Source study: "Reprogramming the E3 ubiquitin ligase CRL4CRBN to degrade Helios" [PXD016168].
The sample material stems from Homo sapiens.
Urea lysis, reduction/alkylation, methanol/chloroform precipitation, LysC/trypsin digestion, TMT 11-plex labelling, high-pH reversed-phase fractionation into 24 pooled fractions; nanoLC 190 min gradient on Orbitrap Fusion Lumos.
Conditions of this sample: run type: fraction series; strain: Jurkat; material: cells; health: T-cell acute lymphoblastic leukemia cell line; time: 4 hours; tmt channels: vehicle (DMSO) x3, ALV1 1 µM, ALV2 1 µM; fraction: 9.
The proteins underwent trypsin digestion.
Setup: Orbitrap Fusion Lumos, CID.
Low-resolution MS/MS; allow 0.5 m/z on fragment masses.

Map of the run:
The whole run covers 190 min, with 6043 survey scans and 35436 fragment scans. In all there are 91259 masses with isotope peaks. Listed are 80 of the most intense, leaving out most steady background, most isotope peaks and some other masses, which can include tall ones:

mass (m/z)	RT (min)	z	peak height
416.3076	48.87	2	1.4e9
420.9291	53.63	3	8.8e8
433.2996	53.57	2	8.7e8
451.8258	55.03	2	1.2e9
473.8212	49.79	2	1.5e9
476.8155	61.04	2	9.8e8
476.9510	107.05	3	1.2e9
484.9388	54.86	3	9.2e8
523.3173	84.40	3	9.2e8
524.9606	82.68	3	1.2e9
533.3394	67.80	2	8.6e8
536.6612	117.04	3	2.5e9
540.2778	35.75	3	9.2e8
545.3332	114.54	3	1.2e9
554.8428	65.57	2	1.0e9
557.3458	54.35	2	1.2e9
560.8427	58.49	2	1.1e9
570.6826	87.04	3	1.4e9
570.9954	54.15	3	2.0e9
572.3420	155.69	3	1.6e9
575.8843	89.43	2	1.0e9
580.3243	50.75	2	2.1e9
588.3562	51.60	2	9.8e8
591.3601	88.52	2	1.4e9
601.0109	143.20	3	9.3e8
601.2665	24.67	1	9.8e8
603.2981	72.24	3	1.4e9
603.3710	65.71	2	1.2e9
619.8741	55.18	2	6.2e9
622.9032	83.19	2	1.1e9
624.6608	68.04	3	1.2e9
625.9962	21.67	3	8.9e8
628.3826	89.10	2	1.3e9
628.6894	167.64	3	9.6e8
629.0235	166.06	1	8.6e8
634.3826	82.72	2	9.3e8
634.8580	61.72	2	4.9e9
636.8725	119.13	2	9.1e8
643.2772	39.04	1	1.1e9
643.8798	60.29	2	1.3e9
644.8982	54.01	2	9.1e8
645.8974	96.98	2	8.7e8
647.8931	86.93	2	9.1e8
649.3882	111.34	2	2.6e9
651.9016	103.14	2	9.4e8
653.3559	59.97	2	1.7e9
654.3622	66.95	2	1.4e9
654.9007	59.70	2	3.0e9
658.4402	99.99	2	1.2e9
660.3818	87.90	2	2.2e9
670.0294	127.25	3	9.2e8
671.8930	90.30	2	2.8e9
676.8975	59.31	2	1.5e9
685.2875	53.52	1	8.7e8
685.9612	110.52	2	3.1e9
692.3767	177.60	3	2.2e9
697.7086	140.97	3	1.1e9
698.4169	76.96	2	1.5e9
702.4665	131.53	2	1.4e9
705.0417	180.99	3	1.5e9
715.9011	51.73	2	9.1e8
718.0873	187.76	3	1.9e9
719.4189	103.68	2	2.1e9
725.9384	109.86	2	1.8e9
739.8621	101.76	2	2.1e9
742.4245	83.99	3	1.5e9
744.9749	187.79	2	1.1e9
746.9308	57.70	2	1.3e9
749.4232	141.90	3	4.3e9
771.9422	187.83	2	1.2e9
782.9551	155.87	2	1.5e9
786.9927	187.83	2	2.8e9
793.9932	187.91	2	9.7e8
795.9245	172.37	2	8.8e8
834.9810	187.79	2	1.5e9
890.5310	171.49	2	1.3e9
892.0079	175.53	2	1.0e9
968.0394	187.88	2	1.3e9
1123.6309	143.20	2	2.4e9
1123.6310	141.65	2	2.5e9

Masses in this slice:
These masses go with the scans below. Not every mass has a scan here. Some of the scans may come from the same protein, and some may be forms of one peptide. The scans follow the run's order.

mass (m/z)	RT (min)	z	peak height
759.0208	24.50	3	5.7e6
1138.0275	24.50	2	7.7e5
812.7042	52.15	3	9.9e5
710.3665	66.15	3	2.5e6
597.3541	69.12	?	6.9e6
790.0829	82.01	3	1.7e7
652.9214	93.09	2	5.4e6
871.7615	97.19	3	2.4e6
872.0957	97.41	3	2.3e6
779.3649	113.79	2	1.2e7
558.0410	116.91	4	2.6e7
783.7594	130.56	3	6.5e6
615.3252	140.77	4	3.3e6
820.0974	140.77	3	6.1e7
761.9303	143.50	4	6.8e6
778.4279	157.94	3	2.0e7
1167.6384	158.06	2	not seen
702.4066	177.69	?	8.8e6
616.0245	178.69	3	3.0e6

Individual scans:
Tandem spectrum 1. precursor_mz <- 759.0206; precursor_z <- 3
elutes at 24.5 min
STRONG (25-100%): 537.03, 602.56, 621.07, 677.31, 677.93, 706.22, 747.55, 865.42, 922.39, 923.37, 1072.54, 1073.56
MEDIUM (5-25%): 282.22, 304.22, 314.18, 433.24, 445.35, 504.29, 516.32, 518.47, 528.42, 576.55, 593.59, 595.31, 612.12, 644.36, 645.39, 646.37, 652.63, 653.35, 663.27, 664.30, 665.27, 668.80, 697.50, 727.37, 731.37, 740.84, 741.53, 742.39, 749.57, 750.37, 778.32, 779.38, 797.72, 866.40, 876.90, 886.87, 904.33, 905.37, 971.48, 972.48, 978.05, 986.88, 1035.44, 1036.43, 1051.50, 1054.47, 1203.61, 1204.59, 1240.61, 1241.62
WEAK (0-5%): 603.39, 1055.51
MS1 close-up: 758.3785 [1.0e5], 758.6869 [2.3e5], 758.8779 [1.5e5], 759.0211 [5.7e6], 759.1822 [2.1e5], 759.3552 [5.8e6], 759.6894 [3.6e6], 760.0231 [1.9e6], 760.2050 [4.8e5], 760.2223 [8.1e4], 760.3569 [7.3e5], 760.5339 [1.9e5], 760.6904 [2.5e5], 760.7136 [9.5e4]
Fragment ions:
| m/z | ion |
|---|---|
| 304.22 | y(2) +ER |
| 433.24 | y(3) +E |
| 504.29 | y(4) +A |
| 664.30 | y(5) +C[Carbamidomethyl] |
| 778.32 | y(6) +N |
| 865.42 | y(7) +S |
| 922.39 | y(8) +G |
| 1035.44 | y(9) +L |
| 518.47 | y(9)++ |
| 1203.61 | y(11) +PA |
| 602.56 | y(11)++ |
| 445.35 | b(2) +[TMT6plex]-SQ |
| 516.32 | b(3) +A |
| 645.39 | b(4) +E |
| 971.48 | b(7) +NPD |
| 1072.54 | b(8) +T |
| 537.03 | b(8)++ |
| 1240.61 | b(10) +PA |
| 621.07 | b(10)++ |
| 677.31 | b(11)++ +L |
| 706.22 | b(12)++ +G |
| 749.57 | b(13)++ +S |
| 886.87 | b(15)++ +NC[Carbamidomethyl] |
| 904.33 | y(8)-H2O |
| 905.37 | y(8)-NH3 |
| 1054.47 | b(8)-H2O |
| 576.55 | b(9)-H2O++ |
| 612.12 | b(10)-H2O++ |
| 665.27 | y(5) isotope |
| 779.38 | y(6) isotope |
| 866.40 | y(7) isotope |
| 923.37 | y(8) isotope |
Call: [TMT6plex]-SQAENPDTPALGSNC[Carbamidomethyl]AEER
Confidence: near certain
Other contenders: none in contention
From: Protein Daple (CCDC88C, Q9P219)

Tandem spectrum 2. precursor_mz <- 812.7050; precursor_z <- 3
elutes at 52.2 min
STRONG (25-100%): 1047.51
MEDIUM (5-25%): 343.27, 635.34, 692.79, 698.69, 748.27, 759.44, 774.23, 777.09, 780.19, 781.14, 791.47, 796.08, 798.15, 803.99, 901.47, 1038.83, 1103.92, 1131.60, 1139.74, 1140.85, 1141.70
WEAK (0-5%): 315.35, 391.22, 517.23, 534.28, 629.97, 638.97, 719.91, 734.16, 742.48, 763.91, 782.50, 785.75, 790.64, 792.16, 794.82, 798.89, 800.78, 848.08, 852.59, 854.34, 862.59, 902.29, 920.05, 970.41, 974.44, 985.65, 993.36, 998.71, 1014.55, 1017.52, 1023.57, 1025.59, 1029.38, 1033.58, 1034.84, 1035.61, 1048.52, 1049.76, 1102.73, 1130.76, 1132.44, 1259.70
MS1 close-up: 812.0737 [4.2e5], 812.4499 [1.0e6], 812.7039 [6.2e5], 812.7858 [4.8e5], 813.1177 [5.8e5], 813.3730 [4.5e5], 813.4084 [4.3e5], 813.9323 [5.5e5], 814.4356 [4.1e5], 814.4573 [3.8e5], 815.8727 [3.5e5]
Fragment ions:
| m/z | ion |
|---|---|
| 391.22 | y(3) +SER |
| 635.34 | y(5) +DE |
| 862.59 | y(7) +QV |
| 1029.38 | y(8) +S[Phospho] |
| 1047.51 | y(19)++ |
| 343.27 | b(1) +[TMT6plex]-I |
| 1033.58 | b(8) |
| 901.47 | b(15)++ |
| 1023.57 | b(17)++ +DE |
| 998.71 | y(19)-H3PO4++ |
| 315.35 | a(1) |
| 780.19 | precursor-H3PO4+++ |
Call: [TMT6plex]-ISSEQTGTSSSLS[Phospho]QVDESER
Confidence: toss-up
Other contenders: [TMT6plex]-ISSEQTGTS[Phospho]SSLSQVDESER (long shot); [TMT6plex]-ISSEQTGTSS[Phospho]SLSQVDESER (long shot); [TMT6plex]-ISSEQTGTSSS[Phospho]LSQVDESER (long shot)
From: Centrosomal protein of 295 kDa (CEP295, Q9C0D2)

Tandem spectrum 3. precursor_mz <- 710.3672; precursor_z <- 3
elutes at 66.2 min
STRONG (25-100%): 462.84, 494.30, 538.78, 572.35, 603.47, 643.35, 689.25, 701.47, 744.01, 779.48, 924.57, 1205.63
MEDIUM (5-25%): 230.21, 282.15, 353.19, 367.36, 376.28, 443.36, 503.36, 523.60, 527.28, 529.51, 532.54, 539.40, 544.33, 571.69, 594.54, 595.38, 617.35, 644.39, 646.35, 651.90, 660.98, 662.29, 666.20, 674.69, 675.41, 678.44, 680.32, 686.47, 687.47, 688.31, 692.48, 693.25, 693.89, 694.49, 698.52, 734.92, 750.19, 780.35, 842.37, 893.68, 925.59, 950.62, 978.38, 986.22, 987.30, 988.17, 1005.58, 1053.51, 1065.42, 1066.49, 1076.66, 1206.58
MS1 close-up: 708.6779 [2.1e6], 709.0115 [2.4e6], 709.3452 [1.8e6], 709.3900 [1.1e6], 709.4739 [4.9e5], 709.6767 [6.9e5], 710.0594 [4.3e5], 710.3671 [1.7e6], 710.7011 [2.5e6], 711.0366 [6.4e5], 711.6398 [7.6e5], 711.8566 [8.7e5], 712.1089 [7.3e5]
Fragment ions:
| m/z | ion |
|---|---|
| 572.35 | y(6) |
| 643.35 | y(7) +A |
| 924.57 | y(10) +PLA |
| 462.84 | y(10)++ |
| 1053.51 | y(11) +E |
| 688.31 | y(14)++ +SYA |
| 893.68 | y(18)++ |
| 443.36 | b(2) +[TMT6plex]-NV |
| 544.33 | b(3) +T |
| 842.37 | b(6) +PNS |
| 1005.58 | b(7) +Y |
| 503.36 | b(7)++ |
| 1076.66 | b(8) +A |
| 1205.63 | b(9) +E |
| 603.47 | b(9)++ |
| 651.90 | b(10)++ +P |
| 744.01 | b(12)++ +LA |
| 779.48 | b(13)++ +A |
| 594.54 | b(9)-H2O++ |
| 734.92 | b(12)-H2O++ |
| 527.28 | y(11)++ or b(3)-NH3 |
| 925.59 | y(10) isotope |
| 1206.58 | b(9) isotope |
Call: [TMT6plex]-NVTPNSYAEPLAAPGGGER
Confidence: near certain
Other contenders: none in contention
From: Homeobox protein Hox-C10 (HOXC10, Q9NYD6)

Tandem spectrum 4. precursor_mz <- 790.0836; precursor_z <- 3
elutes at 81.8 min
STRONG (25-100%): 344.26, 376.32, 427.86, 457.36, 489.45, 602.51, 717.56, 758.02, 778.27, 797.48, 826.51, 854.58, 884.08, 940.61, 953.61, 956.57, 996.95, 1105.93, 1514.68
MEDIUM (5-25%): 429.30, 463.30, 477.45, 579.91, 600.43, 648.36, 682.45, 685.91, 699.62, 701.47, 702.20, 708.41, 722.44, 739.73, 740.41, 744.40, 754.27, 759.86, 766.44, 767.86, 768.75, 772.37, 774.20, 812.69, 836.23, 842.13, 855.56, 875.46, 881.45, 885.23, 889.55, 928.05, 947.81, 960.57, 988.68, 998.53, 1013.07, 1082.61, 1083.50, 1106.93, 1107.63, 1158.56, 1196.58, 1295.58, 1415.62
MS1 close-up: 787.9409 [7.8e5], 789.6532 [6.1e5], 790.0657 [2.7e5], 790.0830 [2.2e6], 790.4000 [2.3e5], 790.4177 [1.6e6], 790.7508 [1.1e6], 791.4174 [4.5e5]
Fragment ions:
| m/z | ion |
|---|---|
| 376.32 | y(1) +K[TMT6plex] |
| 489.45 | y(2) +L |
| 602.51 | y(3) +L |
| 717.56 | y(4) +D |
| 854.58 | y(5) +H |
| 427.86 | y(5)++ |
| 953.61 | y(6) +V |
| 477.45 | y(6)++ |
| 1082.61 | y(7) +E |
| 685.91 | y(9)++ +C[Carbamidomethyl]Q |
| 956.57 | y(14)++ |
| 1013.07 | y(15)++ +L |
| 344.26 | b(1) +[TMT6plex]-N |
| 457.36 | b(2) +L |
| 682.45 | b(4) +PQ |
| 797.48 | b(5) +D |
| 998.53 | b(7) +SN |
| 1158.56 | b(8) +C[Carbamidomethyl] |
| 579.91 | b(8)++ |
| 1415.62 | b(10) +QE |
| 708.41 | b(10)++ |
| 1514.68 | b(11) +V |
| 758.02 | b(11)++ |
| 826.51 | b(12)++ +H |
| 884.08 | b(13)++ +D |
| 940.61 | b(14)++ +L |
| 996.95 | b(15)++ +L |
| 429.30 | a(2) |
| 855.56 | y(5) isotope |
| 1083.50 | y(7) isotope |
Call: [TMT6plex]-NLPQDSNC[Carbamidomethyl]QEVHDLLK[TMT6plex]
Confidence: near certain
Other contenders: none in contention
From: Ribonucleoprotein PTB-binding 2 (RAVER2, Q9HCJ3)

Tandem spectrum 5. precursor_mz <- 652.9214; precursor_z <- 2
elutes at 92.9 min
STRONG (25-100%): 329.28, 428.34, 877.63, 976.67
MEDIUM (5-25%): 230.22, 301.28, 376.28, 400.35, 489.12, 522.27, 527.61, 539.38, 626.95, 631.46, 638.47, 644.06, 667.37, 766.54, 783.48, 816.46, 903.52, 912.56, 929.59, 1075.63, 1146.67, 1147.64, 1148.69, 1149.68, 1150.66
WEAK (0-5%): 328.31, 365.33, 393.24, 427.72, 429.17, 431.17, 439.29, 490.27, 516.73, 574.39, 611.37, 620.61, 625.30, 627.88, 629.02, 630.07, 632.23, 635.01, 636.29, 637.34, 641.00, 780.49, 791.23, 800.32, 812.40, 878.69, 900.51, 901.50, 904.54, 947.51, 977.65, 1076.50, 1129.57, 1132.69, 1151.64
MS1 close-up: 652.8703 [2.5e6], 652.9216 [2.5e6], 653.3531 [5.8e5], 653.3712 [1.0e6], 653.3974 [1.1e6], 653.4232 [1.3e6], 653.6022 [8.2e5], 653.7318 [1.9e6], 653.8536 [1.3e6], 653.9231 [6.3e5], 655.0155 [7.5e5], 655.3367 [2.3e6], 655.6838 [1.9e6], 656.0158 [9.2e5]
Fragment ions:
| m/z | ion |
|---|---|
| 376.28 | y(1) +K[TMT6plex] |
| 539.38 | y(2) +Y |
| 667.37 | y(3) +Q |
| 780.49 | y(4) +L |
| 877.63 | y(5) +P |
| 439.29 | y(5)++ |
| 976.67 | y(6) +V |
| 489.12 | y(6)++ |
| 329.28 | b(1) +[TMT6plex]-V |
| 428.34 | b(2) +V |
| 638.47 | b(4) +PL |
| 766.54 | b(5) +Q |
| 929.59 | b(6) +Y |
| 522.27 | y(2)-NH3 |
| 620.61 | b(4)-H2O |
| 912.56 | b(6)-NH3 |
| 301.28 | a(1) |
| 400.35 | a(2) |
| 644.06 | precursor-H2O++ |
| 429.17 | b(2) isotope |
| 878.69 | y(5) isotope |
| 977.65 | y(6) isotope |
Call: [TMT6plex]-VVPLQYK[TMT6plex]
Confidence: near certain
Other contenders: none in contention
From: Beta-galactosidase-1-like protein 2 (GLB1L2, Q8IW92)

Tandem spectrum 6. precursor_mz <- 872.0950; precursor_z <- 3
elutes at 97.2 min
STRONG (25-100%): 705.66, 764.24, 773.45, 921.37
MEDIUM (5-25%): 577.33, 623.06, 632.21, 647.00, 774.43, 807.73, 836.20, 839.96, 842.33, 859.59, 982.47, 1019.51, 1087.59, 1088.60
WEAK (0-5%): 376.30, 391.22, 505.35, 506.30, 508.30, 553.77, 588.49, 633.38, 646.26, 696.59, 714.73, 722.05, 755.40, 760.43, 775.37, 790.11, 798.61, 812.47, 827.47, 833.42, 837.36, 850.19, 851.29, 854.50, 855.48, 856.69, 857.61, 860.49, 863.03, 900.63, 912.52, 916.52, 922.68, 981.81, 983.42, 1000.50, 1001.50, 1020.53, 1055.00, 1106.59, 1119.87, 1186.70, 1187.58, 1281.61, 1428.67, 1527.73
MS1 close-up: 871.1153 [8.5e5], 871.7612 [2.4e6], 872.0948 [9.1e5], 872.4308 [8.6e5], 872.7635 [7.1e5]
Fragment ions:
| m/z | ion |
|---|---|
| 391.22 | y(3) +SER |
| 506.30 | y(4) +D |
| 577.33 | y(5) +A |
| 773.45 | y(7) +PV |
| 1000.50 | y(9) +QV |
| 1087.59 | y(10) +S |
| 1186.70 | y(11) +V |
| 760.43 | b(5) |
| 859.59 | b(6) +V |
| 1019.51 | b(7) +C[Carbamidomethyl] |
| 1106.59 | b(8) +S |
| 764.24 | b(12)++ |
| 921.37 | b(15)++ +SQV |
| 854.50 | y(8)-H2O |
| 855.48 | y(8)-NH3 |
| 705.66 | b(11)-H2O++ |
| 774.43 | y(7) isotope |
| 860.49 | b(6) isotope |
| 1020.53 | b(7) isotope |
| 1187.58 | y(11) isotope |
Call: [TMT6plex]-VSSEQVC[Carbamidomethyl]SSSFVSQVPVADSER via the M+1 peak
Confidence: very likely
Other contenders: [TMT6plex]-VSSEQ[Deamidated]VC[Carbamidomethyl]SSSFVSQVPVADSER (long shot)
From: Centrosomal protein of 295 kDa (CEP295, Q9C0D2)

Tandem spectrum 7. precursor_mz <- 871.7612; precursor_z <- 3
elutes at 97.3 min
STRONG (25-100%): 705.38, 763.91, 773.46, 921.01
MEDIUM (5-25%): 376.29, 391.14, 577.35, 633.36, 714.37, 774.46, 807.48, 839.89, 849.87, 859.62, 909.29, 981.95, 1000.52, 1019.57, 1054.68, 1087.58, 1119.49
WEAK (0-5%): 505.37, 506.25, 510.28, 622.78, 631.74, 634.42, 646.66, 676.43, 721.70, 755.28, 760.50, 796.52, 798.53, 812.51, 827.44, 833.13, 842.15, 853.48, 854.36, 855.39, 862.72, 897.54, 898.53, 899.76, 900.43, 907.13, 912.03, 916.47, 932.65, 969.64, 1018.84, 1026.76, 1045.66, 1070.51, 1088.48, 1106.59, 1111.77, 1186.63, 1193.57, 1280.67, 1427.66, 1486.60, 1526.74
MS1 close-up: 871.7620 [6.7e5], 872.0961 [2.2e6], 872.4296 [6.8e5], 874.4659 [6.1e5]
Fragment ions:
| m/z | ion |
|---|---|
| 506.25 | y(4) |
| 577.35 | y(5) +A |
| 676.43 | y(6) +V |
| 773.46 | y(7) +P |
| 1000.52 | y(9) +QV |
| 1087.58 | y(10) +S |
| 1186.63 | y(11) +V |
| 760.50 | b(5) |
| 859.62 | b(6) +V |
| 1019.57 | b(7) +C[Carbamidomethyl] |
| 1106.59 | b(8) +S |
| 1193.57 | b(9) +S |
| 1280.67 | b(10) +S |
| 1427.66 | b(11) +F |
| 714.37 | b(11)++ |
| 1526.74 | b(12) +V |
| 763.91 | b(12)++ |
| 807.48 | b(13)++ +S |
| 921.01 | b(15)++ +QV |
| 969.64 | b(16)++ +P |
| 1054.68 | b(18)++ +VA |
| 705.38 | b(11)-H2O++ |
| 912.03 | b(15)-H2O++ |
| 774.46 | y(7) isotope |
| 1088.48 | y(10) isotope |
Call: [TMT6plex]-VSSEQVC[Carbamidomethyl]SSSFVSQVPVADSER
Confidence: near certain
Other contenders: none in contention
From: Centrosomal protein of 295 kDa (CEP295, Q9C0D2)

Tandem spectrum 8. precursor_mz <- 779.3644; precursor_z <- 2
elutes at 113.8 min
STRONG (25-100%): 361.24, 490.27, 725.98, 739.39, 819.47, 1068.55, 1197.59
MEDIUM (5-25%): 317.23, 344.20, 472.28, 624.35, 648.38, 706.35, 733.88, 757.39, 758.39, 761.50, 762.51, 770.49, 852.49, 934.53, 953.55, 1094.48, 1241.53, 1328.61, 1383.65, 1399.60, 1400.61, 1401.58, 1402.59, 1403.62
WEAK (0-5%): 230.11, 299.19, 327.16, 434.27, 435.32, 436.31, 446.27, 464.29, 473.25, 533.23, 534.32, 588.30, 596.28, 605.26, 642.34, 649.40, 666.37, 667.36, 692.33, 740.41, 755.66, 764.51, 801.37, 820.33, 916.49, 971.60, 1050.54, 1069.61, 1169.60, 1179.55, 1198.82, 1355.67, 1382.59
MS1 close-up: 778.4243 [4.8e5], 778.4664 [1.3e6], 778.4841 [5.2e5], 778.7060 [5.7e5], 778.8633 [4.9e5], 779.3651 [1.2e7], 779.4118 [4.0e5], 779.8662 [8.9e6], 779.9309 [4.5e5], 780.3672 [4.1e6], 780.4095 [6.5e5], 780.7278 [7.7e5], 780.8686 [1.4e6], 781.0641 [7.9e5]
Fragment ions:
| m/z | ion |
|---|---|
| 361.24 | y(2) +WR |
| 490.27 | y(3) +E |
| 605.26 | y(4) +D |
| 706.35 | y(5) +T |
| 819.47 | y(6) +L |
| 934.53 | y(7) +D |
| 1094.48 | y(8) +C[Carbamidomethyl] |
| 1241.53 | y(9) +F |
| 317.23 | b(1) +[TMT6plex]-S |
| 464.29 | b(2) +F |
| 624.35 | b(3) +C[Carbamidomethyl] |
| 739.39 | b(4) +D |
| 852.49 | b(5) +L |
| 953.55 | b(6) +T |
| 1068.55 | b(7) +D |
| 1197.59 | b(8) +E |
| 1383.65 | b(9) +W |
| 344.20 | y(2)-NH3 |
| 472.28 | y(3)-H2O |
| 588.30 | y(4)-NH3 |
| 801.37 | y(6)-H2O |
| 916.49 | y(7)-H2O |
| 446.27 | b(2)-H2O |
| 1050.54 | b(7)-H2O |
| 1179.55 | b(8)-H2O |
| 596.28 | a(3) |
| 1169.60 | a(8) |
| 1355.67 | a(9) |
| 770.49 | precursor-H2O++ |
| 740.41 | b(4) isotope |
| 820.33 | y(6) isotope |
| 1069.61 | b(7) isotope |
Call: [TMT6plex]-SFC[Carbamidomethyl]DLTDEWR
Confidence: near certain
Other contenders: none in contention
From: Interferon alpha/beta receptor 2 (IFNAR2, P48551)

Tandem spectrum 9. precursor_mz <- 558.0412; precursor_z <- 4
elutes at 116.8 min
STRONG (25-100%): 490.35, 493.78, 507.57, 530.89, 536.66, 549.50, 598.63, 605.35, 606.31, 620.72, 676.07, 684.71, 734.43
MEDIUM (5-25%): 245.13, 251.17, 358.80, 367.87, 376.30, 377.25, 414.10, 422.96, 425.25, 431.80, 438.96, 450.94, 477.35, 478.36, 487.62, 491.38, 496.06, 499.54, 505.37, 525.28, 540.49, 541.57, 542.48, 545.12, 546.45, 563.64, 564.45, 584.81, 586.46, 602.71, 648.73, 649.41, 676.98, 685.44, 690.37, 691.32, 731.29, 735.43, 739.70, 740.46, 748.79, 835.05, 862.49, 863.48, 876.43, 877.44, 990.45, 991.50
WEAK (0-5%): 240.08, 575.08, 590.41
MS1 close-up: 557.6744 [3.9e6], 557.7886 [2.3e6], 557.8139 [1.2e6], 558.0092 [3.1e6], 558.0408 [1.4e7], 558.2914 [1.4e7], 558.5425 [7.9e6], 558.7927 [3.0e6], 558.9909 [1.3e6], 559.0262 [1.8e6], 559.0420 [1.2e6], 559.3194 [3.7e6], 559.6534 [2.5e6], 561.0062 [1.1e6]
Fragment ions:
| m/z | ion |
|---|---|
| 425.25 | y(3) +YSR |
| 690.37 | y(5) +QH |
| 876.43 | y(6) +W |
| 438.96 | y(6)++ |
| 507.57 | y(7)++ +H |
| 620.72 | y(9)++ +IL |
| 414.10 | y(9)+++ |
| 684.71 | y(10)++ +Q |
| 499.54 | y(11)+++ +Q |
| 542.48 | y(12)+++ +E |
| 490.35 | b(2) +[TMT6plex]-FI |
| 605.35 | b(3) +D |
| 734.43 | b(4) +E |
| 862.49 | b(5) +Q |
| 990.45 | b(6) +Q |
| 245.13 | y(2)-NH3 |
| 491.38 | b(2) isotope |
| 606.31 | b(3) isotope |
| 735.43 | b(4) isotope |
| 863.48 | b(5) isotope |
| 877.44 | y(6) isotope |
| 991.50 | b(6) isotope |
Call: [TMT6plex]-FIDEQQILHWQHYSR
Confidence: near certain
Other contenders: none in contention
From: Mediator of RNA polymerase II transcription subunit 31 (MED31, Q9Y3C7)

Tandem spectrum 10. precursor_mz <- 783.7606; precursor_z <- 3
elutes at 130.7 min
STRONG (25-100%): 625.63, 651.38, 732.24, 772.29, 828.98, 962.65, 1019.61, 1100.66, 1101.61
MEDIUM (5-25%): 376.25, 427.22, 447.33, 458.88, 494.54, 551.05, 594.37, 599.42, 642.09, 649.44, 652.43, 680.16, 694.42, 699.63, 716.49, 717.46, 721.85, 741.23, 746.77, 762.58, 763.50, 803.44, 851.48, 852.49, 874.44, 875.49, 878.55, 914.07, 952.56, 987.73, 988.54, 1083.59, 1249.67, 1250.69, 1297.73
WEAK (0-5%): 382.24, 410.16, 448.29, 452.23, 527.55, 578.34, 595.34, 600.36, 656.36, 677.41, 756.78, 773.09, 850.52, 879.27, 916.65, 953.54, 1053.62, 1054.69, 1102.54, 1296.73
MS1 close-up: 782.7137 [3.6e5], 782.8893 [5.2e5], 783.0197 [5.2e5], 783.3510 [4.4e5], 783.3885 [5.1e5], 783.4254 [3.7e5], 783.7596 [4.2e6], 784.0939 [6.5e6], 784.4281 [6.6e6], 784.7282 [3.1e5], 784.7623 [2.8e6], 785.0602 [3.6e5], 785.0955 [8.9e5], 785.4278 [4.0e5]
Fragment ions:
| m/z | ion |
|---|---|
| 376.25 | y(1) +K[TMT6plex] |
| 447.33 | y(2) +A |
| 594.37 | y(3) +M[Oxidation] |
| 651.38 | y(4) +G |
| 851.48 | y(6) +AE |
| 952.56 | y(7) +T |
| 1053.62 | y(8) +T |
| 1249.67 | y(10) +PV |
| 625.63 | y(10)++ |
| 458.88 | b(6)++ |
| 1100.66 | b(8) +AL |
| 551.05 | b(8)++ |
| 599.42 | b(9)++ +P |
| 1296.73 | b(10) +V |
| 699.63 | b(11)++ +T |
| 878.55 | b(15)++ |
| 987.73 | b(17)++ +M[Oxidation]A |
| 448.29 | y(2) isotope |
| 595.34 | y(3) isotope |
| 652.43 | y(4) isotope |
| 852.49 | y(6) isotope |
| 953.54 | y(7) isotope |
| 1250.69 | y(10) isotope |
Call: [TMT6plex]-SVELEEALPVTTAEGM[Oxidation]AK[TMT6plex]
Confidence: near certain
Other contenders: none in contention
From: Histone H1.10 (H1-10, Q92522)

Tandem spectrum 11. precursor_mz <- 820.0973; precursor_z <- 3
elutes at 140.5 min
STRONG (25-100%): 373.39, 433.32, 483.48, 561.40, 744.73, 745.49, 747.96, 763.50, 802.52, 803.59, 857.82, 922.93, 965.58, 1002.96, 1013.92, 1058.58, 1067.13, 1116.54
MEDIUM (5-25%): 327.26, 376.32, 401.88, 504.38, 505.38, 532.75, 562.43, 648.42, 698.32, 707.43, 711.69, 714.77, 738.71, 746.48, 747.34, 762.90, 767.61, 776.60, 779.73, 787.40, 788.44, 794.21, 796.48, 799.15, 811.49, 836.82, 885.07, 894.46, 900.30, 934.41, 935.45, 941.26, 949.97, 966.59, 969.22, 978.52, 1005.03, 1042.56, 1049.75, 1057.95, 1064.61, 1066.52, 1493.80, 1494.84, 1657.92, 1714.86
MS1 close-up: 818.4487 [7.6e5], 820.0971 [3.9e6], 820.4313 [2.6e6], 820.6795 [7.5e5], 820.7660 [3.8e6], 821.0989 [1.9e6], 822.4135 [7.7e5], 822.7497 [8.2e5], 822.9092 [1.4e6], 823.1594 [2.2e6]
Fragment ions:
| m/z | ion |
|---|---|
| 376.32 | y(1) +K[TMT6plex] |
| 433.32 | y(2) +G |
| 504.38 | y(3) +A |
| 561.40 | y(4) +G |
| 648.42 | y(5) +S |
| 745.49 | y(6) +P |
| 373.39 | y(6)++ |
| 802.52 | y(7) +G |
| 401.88 | y(7)++ |
| 965.58 | y(8) +Y |
| 483.48 | y(8)++ |
| 1064.61 | y(9) +V |
| 532.75 | y(9)++ |
| 714.77 | y(12)++ +HLL |
| 762.90 | y(13)++ +P |
| 836.82 | y(14)++ +F |
| 894.46 | y(15)++ +D |
| 922.93 | y(16)++ +G |
| 1002.96 | y(17)++ +C[Carbamidomethyl] |
| 1066.52 | y(18)++ +Q |
| 711.69 | y(18)+++ |
| 1116.54 | y(19)++ +V |
| 744.73 | y(19)+++ |
| 327.26 | b(3) +NLV |
| 787.40 | b(7) |
| 934.41 | b(8) +F |
| 698.32 | b(12)++ |
| 1493.80 | b(13) +V |
| 857.82 | b(15)++ +YG |
| 1013.92 | b(19)++ |
| 885.07 | y(15)-H2O++ |
| 969.22 | b(18)-H2O++ |
| 562.43 | y(4) isotope |
| 746.48 | y(6) isotope |
| 935.45 | b(8) isotope |
| 966.59 | y(8) isotope |
Call: NLVQC[Carbamidomethyl]GDFPHLLVYGPSGAGK[TMT6plex]
Confidence: near certain
Other contenders: none in contention
From: Replication factor C subunit 3 (RFC3, P40938)

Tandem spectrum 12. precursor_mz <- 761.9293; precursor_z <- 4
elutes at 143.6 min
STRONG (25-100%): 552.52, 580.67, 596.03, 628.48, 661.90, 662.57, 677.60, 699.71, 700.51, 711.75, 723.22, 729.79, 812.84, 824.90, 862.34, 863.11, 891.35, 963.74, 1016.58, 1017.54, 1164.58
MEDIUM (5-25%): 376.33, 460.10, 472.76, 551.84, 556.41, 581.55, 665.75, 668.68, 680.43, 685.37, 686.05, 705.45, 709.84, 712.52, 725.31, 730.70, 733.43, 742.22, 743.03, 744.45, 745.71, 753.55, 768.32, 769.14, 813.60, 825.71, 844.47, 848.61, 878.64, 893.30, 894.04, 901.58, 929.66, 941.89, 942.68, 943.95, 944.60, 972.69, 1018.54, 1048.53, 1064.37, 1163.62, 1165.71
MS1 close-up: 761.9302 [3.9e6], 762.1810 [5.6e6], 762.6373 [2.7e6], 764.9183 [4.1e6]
Fragment ions:
| m/z | ion |
|---|---|
| 376.33 | y(1) +K[TMT6plex] |
| 733.43 | y(2) +K[TMT6plex] |
| 580.67 | y(8)++ |
| 661.90 | y(9)++ +Y |
| 711.75 | y(10)++ +V |
| 768.32 | y(11)++ +L |
| 824.90 | y(12)++ +L |
| 893.30 | y(13)++ +H |
| 596.03 | y(13)+++ |
| 941.89 | y(14)++ +P |
| 556.41 | b(3) +[TMT6plex]-NLV |
| 844.47 | b(5) +QC[Carbamidomethyl] |
| 1016.58 | b(7) +GD |
| 1163.62 | b(8) +F |
| 699.71 | b(10)++ +PH |
| 812.84 | b(12)++ +LL |
| 862.34 | b(13)++ +V |
Call: [TMT6plex]-NLVQC[Carbamidomethyl]GDFPHLLVYGPSGAGK[TMT6plex]K[TMT6plex]
Confidence: near certain
Other contenders: none in contention
From: Replication factor C subunit 3 (RFC3, P40938)

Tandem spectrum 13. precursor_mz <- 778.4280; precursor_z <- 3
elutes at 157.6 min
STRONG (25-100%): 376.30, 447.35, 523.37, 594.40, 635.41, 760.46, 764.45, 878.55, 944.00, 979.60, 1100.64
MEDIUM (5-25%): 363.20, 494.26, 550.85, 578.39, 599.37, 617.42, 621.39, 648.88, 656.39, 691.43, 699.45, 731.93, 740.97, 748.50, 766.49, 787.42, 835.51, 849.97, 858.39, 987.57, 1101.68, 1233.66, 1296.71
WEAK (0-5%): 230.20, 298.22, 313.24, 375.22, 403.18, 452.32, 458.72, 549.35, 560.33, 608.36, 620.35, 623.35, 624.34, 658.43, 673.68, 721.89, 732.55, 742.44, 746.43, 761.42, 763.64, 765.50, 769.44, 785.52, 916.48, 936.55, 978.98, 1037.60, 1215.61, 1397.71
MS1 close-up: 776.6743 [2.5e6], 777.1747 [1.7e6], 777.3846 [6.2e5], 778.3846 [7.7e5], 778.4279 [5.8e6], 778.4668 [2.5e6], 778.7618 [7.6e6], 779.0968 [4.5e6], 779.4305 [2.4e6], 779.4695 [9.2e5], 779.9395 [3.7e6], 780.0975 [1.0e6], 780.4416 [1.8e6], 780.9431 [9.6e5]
Compared with scan 10, this peptide measures about 16.00 Da lighter. Shared peaks include scan 10's b(8), b(8)++, b(9)++, b(10), b(11)++, b(15)++, y(1) and y(2). Shifted by that mass, divided by the ion's charge: that scan's b(17)++ to 979.60, y(3) to 578.39, y(4) to 635.41, y(6) to 835.51, y(7) to 936.55.
Fragment ions:
| m/z | ion |
|---|---|
| 376.30 | y(1) +K[TMT6plex] |
| 447.35 | y(2) +A |
| 578.39 | y(3) +M |
| 635.41 | y(4) +G |
| 764.45 | y(5) +E |
| 835.51 | y(6) +A |
| 936.55 | y(7) +T |
| 1037.60 | y(8) +T |
| 1233.66 | y(10) +PV |
| 658.43 | b(4) |
| 787.42 | b(5) +E |
| 916.48 | b(6) +E |
| 987.57 | b(7) +A |
| 494.26 | b(7)++ |
| 1100.64 | b(8) +L |
| 550.85 | b(8)++ |
| 599.37 | b(9)++ +P |
| 1296.71 | b(10) +V |
| 648.88 | b(10)++ |
| 1397.71 | b(11) +T |
| 699.45 | b(11)++ |
| 785.52 | b(13)++ +TA |
| 849.97 | b(14)++ +E |
| 878.55 | b(15)++ +G |
| 944.00 | b(16)++ +M |
| 979.60 | b(17)++ +A |
| 746.43 | y(5)-H2O |
| 608.36 | y(10)-H2O++ |
| 769.44 | b(5)-H2O |
| 740.97 | b(12)-H2O++ |
| 617.42 | y(10)++ or y(4)-H2O |
| 765.50 | y(5) isotope |
| 1101.68 | b(8) isotope |
Call: [TMT6plex]-SVELEEALPVTTAEGMAK[TMT6plex]
Confidence: near certain
Other contenders: none in contention
From: Histone H1.10 (H1-10, Q92522)

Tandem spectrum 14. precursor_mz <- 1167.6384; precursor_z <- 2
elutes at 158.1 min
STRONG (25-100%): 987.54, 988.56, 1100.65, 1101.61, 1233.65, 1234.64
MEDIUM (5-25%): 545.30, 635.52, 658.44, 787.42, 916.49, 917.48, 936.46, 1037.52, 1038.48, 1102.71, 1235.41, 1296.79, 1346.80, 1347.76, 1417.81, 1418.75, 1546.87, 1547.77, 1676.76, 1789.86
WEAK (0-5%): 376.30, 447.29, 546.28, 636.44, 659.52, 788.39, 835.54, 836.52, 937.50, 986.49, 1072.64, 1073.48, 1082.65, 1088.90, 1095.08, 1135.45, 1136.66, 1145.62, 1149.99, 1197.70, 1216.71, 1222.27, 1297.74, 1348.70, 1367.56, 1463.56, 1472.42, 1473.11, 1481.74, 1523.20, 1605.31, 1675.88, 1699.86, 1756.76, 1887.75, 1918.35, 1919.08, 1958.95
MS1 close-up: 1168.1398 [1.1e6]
Fragment ions:
| m/z | ion |
|---|---|
| 376.30 | y(1) +K[TMT6plex] |
| 447.29 | y(2) +A |
| 635.52 | y(4) +GM |
| 835.54 | y(6) +AE |
| 936.46 | y(7) +T |
| 1037.52 | y(8) +T |
| 1233.65 | y(10) +PV |
| 1346.80 | y(11) +L |
| 1417.81 | y(12) +A |
| 1546.87 | y(13) +E |
| 1675.88 | y(14) +E |
| 545.30 | b(3) +[TMT6plex]-SVE |
| 658.44 | b(4) +L |
| 787.42 | b(5) +E |
| 916.49 | b(6) +E |
| 987.54 | b(7) +A |
| 1100.65 | b(8) +L |
| 1197.70 | b(9) +P |
| 1296.79 | b(10) +V |
| 1216.71 | y(10)-NH3 |
| 1082.65 | b(8)-H2O |
| 1072.64 | a(8) |
| 546.28 | b(3) isotope |
| 636.44 | y(4) isotope |
| 659.52 | b(4) isotope |
| 788.39 | b(5) isotope |
| 917.48 | b(6) isotope |
| 937.50 | y(7) isotope |
| 988.56 | b(7) isotope |
| 1101.61 | b(8) isotope |
| 1297.74 | b(10) isotope |
Call: [TMT6plex]-SVELEEALPVTTAEGMAK[TMT6plex] via the M+1 peak
Confidence: near certain
Other contenders: none in contention
From: Histone H1.10 (H1-10, Q92522)

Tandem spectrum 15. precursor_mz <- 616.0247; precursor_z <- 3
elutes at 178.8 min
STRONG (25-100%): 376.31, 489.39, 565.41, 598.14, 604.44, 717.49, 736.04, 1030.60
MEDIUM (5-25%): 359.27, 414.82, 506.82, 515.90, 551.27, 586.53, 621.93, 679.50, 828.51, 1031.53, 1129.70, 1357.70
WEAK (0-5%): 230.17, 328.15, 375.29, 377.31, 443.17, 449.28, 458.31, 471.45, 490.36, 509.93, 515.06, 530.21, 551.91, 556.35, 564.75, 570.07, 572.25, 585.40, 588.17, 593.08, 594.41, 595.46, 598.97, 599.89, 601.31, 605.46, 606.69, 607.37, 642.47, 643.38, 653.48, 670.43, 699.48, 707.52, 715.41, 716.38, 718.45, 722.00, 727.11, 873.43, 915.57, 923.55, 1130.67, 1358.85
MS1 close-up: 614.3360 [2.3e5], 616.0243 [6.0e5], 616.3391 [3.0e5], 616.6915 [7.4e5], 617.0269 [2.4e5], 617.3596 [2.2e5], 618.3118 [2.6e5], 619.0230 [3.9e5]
Fragment ions:
| m/z | ion |
|---|---|
| 376.31 | y(1) +K[TMT6plex] |
| 489.39 | y(2) +I |
| 604.44 | y(3) +D |
| 717.49 | y(4) +I |
| 586.53 | b(3) +[TMT6plex]-LQD |
| 715.41 | b(4) +E |
| 828.51 | b(5) +L |
| 414.82 | b(5)++ |
| 915.57 | b(6) +S |
| 458.31 | b(6)++ |
| 1030.60 | b(7) +D |
| 515.90 | b(7)++ |
| 1129.70 | b(8) +V |
| 565.41 | b(8)++ |
| 1357.70 | b(10) +ID |
| 736.04 | b(11)++ +I |
| 699.48 | y(4)-H2O |
| 506.82 | b(7)-H2O++ |
| 556.35 | b(8)-H2O++ |
| 621.93 | b(9)++ or y(9)-H2O++ |
| 679.50 | b(10)++ or y(10)-H2O++ |
| 377.31 | y(1) isotope |
| 490.36 | y(2) isotope |
| 605.46 | y(3) isotope |
| 716.38 | b(4) isotope |
| 718.45 | y(4) isotope |
| 1031.53 | b(7) isotope |
| 1130.67 | b(8) isotope |
| 1358.85 | b(10) isotope |
Call: [TMT6plex]-LQDELSDVIDIK[TMT6plex]
Confidence: near certain
Other contenders: none in contention
From: Protein SHQ1 homolog (SHQ1, Q6PI26)

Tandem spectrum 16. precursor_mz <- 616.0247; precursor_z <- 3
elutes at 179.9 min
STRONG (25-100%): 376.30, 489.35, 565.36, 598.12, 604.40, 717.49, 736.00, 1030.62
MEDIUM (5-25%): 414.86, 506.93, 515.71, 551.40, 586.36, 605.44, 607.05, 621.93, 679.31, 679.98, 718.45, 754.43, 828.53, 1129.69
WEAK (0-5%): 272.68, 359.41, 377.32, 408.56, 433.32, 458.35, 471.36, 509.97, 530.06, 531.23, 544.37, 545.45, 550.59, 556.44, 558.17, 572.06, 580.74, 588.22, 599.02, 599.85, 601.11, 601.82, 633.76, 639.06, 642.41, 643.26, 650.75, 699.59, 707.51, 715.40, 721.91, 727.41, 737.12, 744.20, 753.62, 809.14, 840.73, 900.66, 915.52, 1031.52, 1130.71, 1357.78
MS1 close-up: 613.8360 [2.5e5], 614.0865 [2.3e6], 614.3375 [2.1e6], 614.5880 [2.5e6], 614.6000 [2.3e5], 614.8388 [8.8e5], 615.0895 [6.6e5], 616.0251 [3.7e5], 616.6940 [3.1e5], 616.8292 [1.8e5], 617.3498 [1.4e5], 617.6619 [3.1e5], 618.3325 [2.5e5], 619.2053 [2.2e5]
The same precursor as scan 15. The peaks in common include that scan's b(7)++, b(8), b(8)++, b(11)++, y(1), y(2), y(3) and y(4).
Fragment ions:
| m/z | ion |
|---|---|
| 376.30 | y(1) +K[TMT6plex] |
| 489.35 | y(2) +I |
| 604.40 | y(3) +D |
| 717.49 | y(4) +I |
| 509.97 | y(7)++ +SDV |
| 715.40 | b(4) |
| 828.53 | b(5) +L |
| 414.86 | b(5)++ |
| 915.52 | b(6) +S |
| 1030.62 | b(7) +D |
| 515.71 | b(7)++ |
| 1129.69 | b(8) +V |
| 565.36 | b(8)++ |
| 736.00 | b(11)++ +IDI |
| 506.93 | b(7)-H2O++ |
| 556.44 | b(8)-H2O++ |
| 621.93 | b(9)++ or y(9)-H2O++ |
| 679.31 | b(10)++ or y(10)-H2O++ |
| 377.32 | y(1) isotope |
| 605.44 | y(3) isotope |
| 718.45 | y(4) isotope |
| 1031.52 | b(7) isotope |
| 1130.71 | b(8) isotope |
Call: [TMT6plex]-LQDELSDVIDIK[TMT6plex]
Confidence: near certain
Other contenders: none in contention
From: Protein SHQ1 homolog (SHQ1, Q6PI26)

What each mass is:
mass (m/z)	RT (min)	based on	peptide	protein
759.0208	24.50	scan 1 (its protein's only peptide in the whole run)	[TMT6plex]-SQAENPDTPALGSNC[Carbamidomethyl]AEER	CCDC88C (rests on one peptide)
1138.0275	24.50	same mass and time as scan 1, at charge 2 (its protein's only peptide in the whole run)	[TMT6plex]-SQAENPDTPALGSNC[Carbamidomethyl]AEER	CCDC88C (rests on one peptide)
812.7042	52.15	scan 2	[TMT6plex]-ISSEQTGTSSSLS[Phospho]QVDESER (site uncertain)	CEP295
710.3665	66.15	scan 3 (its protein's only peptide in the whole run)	[TMT6plex]-NVTPNSYAEPLAAPGGGER	HOXC10 (rests on one peptide)
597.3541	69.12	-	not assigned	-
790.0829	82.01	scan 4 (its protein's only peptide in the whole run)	[TMT6plex]-NLPQDSNC[Carbamidomethyl]QEVHDLLK[TMT6plex]	RAVER2 (rests on one peptide)
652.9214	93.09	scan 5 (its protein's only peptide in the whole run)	[TMT6plex]-VVPLQYK[TMT6plex]	GLB1L2 (rests on one peptide)
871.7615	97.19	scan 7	[TMT6plex]-VSSEQVC[Carbamidomethyl]SSSFVSQVPVADSER	CEP295
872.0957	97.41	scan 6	[TMT6plex]-VSSEQVC[Carbamidomethyl]SSSFVSQVPVADSER via the M+1 peak	CEP295
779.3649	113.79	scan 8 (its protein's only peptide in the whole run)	[TMT6plex]-SFC[Carbamidomethyl]DLTDEWR	IFNAR2 (rests on one peptide)
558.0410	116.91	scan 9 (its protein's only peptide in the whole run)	[TMT6plex]-FIDEQQILHWQHYSR	MED31 (rests on one peptide)
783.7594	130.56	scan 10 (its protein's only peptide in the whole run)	[TMT6plex]-SVELEEALPVTTAEGM[Oxidation]AK[TMT6plex]	H1-10 (rests on one peptide)
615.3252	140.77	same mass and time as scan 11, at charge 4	NLVQC[Carbamidomethyl]GDFPHLLVYGPSGAGK[TMT6plex]	RFC3
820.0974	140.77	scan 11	NLVQC[Carbamidomethyl]GDFPHLLVYGPSGAGK[TMT6plex]	RFC3
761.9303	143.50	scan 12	[TMT6plex]-NLVQC[Carbamidomethyl]GDFPHLLVYGPSGAGK[TMT6plex]K[TMT6plex]	RFC3
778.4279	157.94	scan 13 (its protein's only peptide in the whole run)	[TMT6plex]-SVELEEALPVTTAEGMAK[TMT6plex]	H1-10 (rests on one peptide)
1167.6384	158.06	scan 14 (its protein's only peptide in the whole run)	[TMT6plex]-SVELEEALPVTTAEGMAK[TMT6plex] via the M+1 peak	H1-10 (rests on one peptide)
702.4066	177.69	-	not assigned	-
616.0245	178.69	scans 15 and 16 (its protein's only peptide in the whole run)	[TMT6plex]-LQDELSDVIDIK[TMT6plex]	SHQ1 (rests on one peptide)

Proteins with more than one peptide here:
- Scans 2, 6 and 7: 2 peptides of Centrosomal protein of 295 kDa (CEP295, Q9C0D2). These scans cover residues 1197-1216 and 1541-1562 of its 2601 residues.
- Scans 11 and 12: 2 peptides of Replication factor C subunit 3 (RFC3, P40938). These scans cover residues 28-49 of its 356 residues.